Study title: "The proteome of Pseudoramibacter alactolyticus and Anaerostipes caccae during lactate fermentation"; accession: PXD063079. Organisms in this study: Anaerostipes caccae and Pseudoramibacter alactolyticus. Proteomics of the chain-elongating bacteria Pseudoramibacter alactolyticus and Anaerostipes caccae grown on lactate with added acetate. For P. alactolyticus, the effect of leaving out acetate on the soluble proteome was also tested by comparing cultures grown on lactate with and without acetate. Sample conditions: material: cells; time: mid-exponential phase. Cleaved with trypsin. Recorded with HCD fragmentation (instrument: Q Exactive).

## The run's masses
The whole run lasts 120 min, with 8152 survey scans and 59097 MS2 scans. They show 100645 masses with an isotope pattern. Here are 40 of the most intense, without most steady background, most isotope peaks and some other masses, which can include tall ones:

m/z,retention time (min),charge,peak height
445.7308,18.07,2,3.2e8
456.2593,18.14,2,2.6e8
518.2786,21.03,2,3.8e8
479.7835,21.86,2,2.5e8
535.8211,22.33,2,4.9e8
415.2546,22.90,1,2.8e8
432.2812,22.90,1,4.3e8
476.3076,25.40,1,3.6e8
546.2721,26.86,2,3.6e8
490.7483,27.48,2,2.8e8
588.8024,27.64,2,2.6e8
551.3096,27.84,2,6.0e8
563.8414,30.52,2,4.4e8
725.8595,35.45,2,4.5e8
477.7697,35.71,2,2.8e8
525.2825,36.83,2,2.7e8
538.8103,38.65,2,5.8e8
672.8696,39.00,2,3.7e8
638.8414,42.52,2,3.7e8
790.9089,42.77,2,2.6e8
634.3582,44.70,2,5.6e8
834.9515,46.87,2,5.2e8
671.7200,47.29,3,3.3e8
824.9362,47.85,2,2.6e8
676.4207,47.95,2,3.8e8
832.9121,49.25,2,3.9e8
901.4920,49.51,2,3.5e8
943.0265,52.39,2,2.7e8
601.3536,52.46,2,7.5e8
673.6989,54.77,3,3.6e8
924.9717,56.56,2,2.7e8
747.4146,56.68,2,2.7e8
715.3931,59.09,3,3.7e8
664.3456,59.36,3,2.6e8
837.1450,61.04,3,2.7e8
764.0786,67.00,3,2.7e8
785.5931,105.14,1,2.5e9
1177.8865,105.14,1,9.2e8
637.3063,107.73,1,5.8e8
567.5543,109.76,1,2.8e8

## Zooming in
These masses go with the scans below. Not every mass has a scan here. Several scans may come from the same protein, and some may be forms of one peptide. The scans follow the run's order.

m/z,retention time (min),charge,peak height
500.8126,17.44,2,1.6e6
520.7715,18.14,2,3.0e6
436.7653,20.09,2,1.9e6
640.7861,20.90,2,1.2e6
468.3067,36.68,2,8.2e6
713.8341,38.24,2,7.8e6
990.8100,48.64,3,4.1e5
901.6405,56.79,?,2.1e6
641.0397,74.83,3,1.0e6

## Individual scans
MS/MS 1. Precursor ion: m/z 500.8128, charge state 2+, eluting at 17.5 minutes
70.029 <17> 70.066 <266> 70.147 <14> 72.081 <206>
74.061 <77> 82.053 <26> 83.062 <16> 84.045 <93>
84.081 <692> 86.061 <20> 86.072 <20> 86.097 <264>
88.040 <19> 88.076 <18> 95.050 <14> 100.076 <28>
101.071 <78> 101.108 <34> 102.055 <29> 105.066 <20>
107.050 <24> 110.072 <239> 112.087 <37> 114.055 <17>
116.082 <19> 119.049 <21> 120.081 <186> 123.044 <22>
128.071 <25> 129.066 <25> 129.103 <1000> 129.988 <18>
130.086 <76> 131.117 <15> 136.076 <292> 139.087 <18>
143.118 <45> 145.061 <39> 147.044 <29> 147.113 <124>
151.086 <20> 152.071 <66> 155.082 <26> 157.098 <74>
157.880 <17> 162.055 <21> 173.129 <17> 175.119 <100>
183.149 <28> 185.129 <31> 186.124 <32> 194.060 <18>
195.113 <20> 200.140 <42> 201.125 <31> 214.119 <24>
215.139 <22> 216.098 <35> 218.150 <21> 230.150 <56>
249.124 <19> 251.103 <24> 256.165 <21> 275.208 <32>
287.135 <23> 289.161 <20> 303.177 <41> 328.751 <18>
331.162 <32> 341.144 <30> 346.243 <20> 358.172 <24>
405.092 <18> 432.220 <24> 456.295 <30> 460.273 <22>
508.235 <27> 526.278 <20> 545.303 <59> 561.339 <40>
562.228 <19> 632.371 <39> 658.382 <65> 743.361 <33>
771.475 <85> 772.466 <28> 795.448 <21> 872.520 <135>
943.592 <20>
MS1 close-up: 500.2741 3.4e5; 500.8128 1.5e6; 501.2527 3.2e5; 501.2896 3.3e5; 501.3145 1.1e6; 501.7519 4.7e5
Likeliest peptide: KTILIEQR
Confidence: very likely
Protein: HTH-type transcriptional regulator AdhR (adhR, B0MEE1, Anaerostipes caccae)
Fragment annotation:
74.06,immonium T
84.05,immonium E-18
84.08,immonium K-17
86.10,immonium L/I
101.07,immonium Q
101.11,a1
102.06,immonium E
112.09,immonium R-17
175.12,y1
230.15,b2
303.18,y2
432.22,y3
545.30,y4
658.38,y5
771.48,y6
872.52,y7

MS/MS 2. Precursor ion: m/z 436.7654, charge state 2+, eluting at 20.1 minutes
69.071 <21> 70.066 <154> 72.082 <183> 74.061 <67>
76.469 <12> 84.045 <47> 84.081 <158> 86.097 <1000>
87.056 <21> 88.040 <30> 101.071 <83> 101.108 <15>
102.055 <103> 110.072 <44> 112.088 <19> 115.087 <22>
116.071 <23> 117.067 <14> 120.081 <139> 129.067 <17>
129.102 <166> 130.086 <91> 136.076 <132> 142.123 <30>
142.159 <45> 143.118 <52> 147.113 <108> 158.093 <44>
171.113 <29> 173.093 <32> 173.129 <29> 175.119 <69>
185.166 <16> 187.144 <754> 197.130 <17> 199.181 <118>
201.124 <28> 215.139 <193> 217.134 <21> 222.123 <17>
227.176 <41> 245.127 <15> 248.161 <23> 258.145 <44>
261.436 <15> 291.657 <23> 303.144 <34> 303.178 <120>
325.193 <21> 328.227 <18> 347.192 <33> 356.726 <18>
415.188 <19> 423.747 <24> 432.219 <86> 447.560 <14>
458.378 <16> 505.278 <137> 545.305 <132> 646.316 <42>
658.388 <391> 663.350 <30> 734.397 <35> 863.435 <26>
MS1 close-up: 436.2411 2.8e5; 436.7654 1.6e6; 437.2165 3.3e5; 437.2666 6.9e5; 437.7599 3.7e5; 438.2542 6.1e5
Against scan 1, this peptide measures about 128.09 Da lighter. Shared peaks include scan 1's y1, y2, y3, y4 and y5.
Likeliest peptide: TILIEQR
Confidence: near certain
Protein: HTH-type transcriptional regulator AdhR (adhR, B0MEE1, Anaerostipes caccae)
Fragment annotation:
74.06,a1
84.05,immonium E-18
86.10,immonium L/I
101.07,immonium Q
102.06,immonium E
112.09,immonium R-17
158.09,y1-17
175.12,y1
187.14,a2
197.13,b2-18
199.18,int. IL-28
215.14,b2
227.18,int. IL
303.18,y2
328.23,b3
415.19,y3-17
432.22,y3
545.31,y4
658.39,y5

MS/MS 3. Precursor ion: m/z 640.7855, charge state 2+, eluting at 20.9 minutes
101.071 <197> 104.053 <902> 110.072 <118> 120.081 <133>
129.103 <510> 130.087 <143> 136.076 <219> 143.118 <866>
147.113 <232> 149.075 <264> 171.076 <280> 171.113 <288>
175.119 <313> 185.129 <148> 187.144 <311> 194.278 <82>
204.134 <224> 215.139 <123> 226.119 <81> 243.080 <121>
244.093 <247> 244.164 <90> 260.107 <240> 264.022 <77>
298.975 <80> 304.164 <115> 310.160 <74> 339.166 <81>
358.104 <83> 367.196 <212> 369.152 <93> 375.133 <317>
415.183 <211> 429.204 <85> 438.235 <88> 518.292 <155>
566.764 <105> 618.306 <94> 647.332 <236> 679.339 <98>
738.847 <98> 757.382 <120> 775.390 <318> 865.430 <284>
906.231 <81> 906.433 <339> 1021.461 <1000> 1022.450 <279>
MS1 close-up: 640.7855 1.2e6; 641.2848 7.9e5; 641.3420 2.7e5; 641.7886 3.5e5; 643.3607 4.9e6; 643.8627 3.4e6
Likeliest peptide: MQDMQETLER
Confidence: near certain
Protein: HTH-type transcriptional regulator AdhR (adhR, B0MEE1, Anaerostipes caccae)
Fragment annotation:
101.07,immonium Q
104.05,immonium M
175.12,y1
243.08,b2-17
260.11,b2
304.16,y2
358.10,b3-17
375.13,b3
518.29,y4
647.33,y5
757.38,y6-18
775.39,y6
906.43,y7
1021.46,y8

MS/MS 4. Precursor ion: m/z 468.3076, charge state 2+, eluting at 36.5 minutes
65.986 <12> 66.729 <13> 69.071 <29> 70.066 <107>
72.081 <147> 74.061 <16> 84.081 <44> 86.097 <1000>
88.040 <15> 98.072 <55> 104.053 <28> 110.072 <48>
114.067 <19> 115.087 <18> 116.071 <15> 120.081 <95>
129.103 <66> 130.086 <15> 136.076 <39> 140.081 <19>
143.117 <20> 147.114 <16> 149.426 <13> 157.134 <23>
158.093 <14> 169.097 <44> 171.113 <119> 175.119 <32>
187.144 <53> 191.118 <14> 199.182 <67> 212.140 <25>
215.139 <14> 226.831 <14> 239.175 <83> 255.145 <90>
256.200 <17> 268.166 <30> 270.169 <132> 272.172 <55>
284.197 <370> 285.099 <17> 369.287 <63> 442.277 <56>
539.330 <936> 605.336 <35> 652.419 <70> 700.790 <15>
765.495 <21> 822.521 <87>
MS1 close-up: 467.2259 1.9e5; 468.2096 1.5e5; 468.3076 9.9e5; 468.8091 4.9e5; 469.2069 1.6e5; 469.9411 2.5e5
Likeliest peptide: IGLIPAVPR
Confidence: near certain
Protein: HTH-type transcriptional regulator AdhR (adhR, B0MEE1, Anaerostipes caccae)
Fragment annotation:
70.07,immonium P
72.08,immonium V
86.10,immonium L/I
143.12,a2
158.09,y1-17
169.10,int. PA
171.11,b2
175.12,y1
255.15,y2-17
256.20,a3
268.17,int. PAV
270.17,y5(2+)
272.17,y2
284.20,b3
442.28,y4
539.33,y5
652.42,y6
765.50,y7
822.52,y8

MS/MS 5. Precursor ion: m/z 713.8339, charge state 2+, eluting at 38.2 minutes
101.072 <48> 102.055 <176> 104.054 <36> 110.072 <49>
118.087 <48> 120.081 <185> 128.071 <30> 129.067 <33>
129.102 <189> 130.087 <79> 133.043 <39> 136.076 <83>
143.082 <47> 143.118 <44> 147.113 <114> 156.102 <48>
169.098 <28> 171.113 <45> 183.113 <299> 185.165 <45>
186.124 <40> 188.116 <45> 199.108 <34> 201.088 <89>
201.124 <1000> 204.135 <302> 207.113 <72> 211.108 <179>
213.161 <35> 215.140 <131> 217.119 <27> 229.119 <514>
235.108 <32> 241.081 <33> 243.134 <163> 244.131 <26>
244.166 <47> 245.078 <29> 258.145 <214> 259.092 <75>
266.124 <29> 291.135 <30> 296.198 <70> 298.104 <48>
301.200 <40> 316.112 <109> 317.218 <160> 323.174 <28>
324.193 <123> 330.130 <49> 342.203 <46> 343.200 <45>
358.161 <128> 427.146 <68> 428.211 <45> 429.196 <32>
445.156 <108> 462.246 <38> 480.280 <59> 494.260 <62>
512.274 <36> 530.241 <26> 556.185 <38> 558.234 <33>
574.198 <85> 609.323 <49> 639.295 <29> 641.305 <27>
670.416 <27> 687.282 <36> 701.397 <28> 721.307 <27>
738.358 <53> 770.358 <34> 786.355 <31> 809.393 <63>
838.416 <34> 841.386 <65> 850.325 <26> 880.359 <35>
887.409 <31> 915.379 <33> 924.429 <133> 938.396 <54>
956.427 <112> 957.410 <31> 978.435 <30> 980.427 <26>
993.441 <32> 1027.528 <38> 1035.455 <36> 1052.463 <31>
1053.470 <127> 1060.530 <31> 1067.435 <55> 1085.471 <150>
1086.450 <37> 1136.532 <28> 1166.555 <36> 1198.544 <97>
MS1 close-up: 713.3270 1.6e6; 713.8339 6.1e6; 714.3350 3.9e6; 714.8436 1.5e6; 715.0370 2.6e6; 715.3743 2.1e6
Likeliest peptide: not identified

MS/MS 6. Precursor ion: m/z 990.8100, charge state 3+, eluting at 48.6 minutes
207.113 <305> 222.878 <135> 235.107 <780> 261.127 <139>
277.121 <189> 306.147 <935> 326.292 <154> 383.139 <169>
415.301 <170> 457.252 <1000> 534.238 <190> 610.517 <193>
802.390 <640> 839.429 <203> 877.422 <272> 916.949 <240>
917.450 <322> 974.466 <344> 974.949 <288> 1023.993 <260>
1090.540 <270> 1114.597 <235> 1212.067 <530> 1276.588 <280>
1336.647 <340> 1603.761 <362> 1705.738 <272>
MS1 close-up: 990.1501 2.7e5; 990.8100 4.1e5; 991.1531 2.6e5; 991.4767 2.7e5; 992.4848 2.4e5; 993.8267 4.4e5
Likeliest peptide: unassigned

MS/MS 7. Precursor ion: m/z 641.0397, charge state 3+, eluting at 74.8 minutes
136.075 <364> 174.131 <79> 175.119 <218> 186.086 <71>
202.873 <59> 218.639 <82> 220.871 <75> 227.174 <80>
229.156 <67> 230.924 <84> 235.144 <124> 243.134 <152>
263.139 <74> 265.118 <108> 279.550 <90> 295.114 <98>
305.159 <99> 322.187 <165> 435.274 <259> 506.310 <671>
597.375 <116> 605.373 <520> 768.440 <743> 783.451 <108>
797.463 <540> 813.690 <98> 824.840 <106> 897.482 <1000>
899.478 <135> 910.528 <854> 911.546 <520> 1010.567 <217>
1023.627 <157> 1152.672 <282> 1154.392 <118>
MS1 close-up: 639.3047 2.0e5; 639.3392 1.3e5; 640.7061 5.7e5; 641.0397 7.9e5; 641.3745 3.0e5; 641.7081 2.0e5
Likeliest peptide: KAGVQIEALIEYVALFR via the M+1 peak
Confidence: near certain
Protein: HTH-type transcriptional regulator AdhR (adhR, B0MEE1, Anaerostipes caccae)
Fragment annotation:
136.08,immonium Y
175.12,y1
227.17,int. LI
235.14,int. YV-28
243.13,int. IE
263.14,int. YV
305.16,y2-17
322.19,y2
435.27,y3
506.31,y4
597.38,b6
605.37,y5
768.44,y6
797.46,b8
897.48,y7
910.53,b9
1010.57,y8
1023.63,b10
1152.67,b11

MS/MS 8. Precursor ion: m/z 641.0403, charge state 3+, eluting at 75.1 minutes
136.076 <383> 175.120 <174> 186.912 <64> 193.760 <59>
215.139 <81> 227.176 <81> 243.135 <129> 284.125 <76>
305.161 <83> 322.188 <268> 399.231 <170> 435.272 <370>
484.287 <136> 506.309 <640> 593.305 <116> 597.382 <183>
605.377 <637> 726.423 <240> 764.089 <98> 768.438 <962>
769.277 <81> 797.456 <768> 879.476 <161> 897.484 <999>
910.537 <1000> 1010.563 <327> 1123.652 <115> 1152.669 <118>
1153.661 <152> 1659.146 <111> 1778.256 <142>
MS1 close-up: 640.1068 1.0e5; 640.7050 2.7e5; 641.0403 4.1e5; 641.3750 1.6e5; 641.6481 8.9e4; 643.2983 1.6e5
Likeliest peptide: KAGVQIEALIEYVALFR via the M+1 peak
Confidence: near certain
Protein: HTH-type transcriptional regulator AdhR (adhR, B0MEE1, Anaerostipes caccae)
Fragment annotation:
136.08,immonium Y
175.12,y1
215.14,int. IE-28
227.18,int. LI
243.14,int. IE
305.16,y2-17
322.19,y2
399.23,b8(2+)
435.27,y3
484.29,b5
506.31,y4
597.38,b6
605.38,y5
726.42,b7
768.44,y6
797.46,b8
879.48,y7-18
897.48,y7
910.54,b9
1010.56,y8
1123.65,y9
1152.67,b11

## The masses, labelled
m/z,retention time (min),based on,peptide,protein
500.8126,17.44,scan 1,KTILIEQR,adhR
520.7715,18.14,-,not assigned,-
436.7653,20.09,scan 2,TILIEQR,adhR
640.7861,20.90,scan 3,MQDMQETLER,adhR
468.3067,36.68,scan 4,IGLIPAVPR,adhR
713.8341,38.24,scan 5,not assigned,-
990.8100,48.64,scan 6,not assigned,-
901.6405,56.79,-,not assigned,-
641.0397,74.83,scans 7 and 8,KAGVQIEALIEYVALFR via the M+1 peak,adhR

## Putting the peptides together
- Scans 1, 2, 3, 4, 7 and 8: 5 peptides of HTH-type transcriptional regulator AdhR (adhR, B0MEE1, Anaerostipes caccae). These scans cover residues 28-36, 60-76, 86-93 and 100-109 of its 135 residues.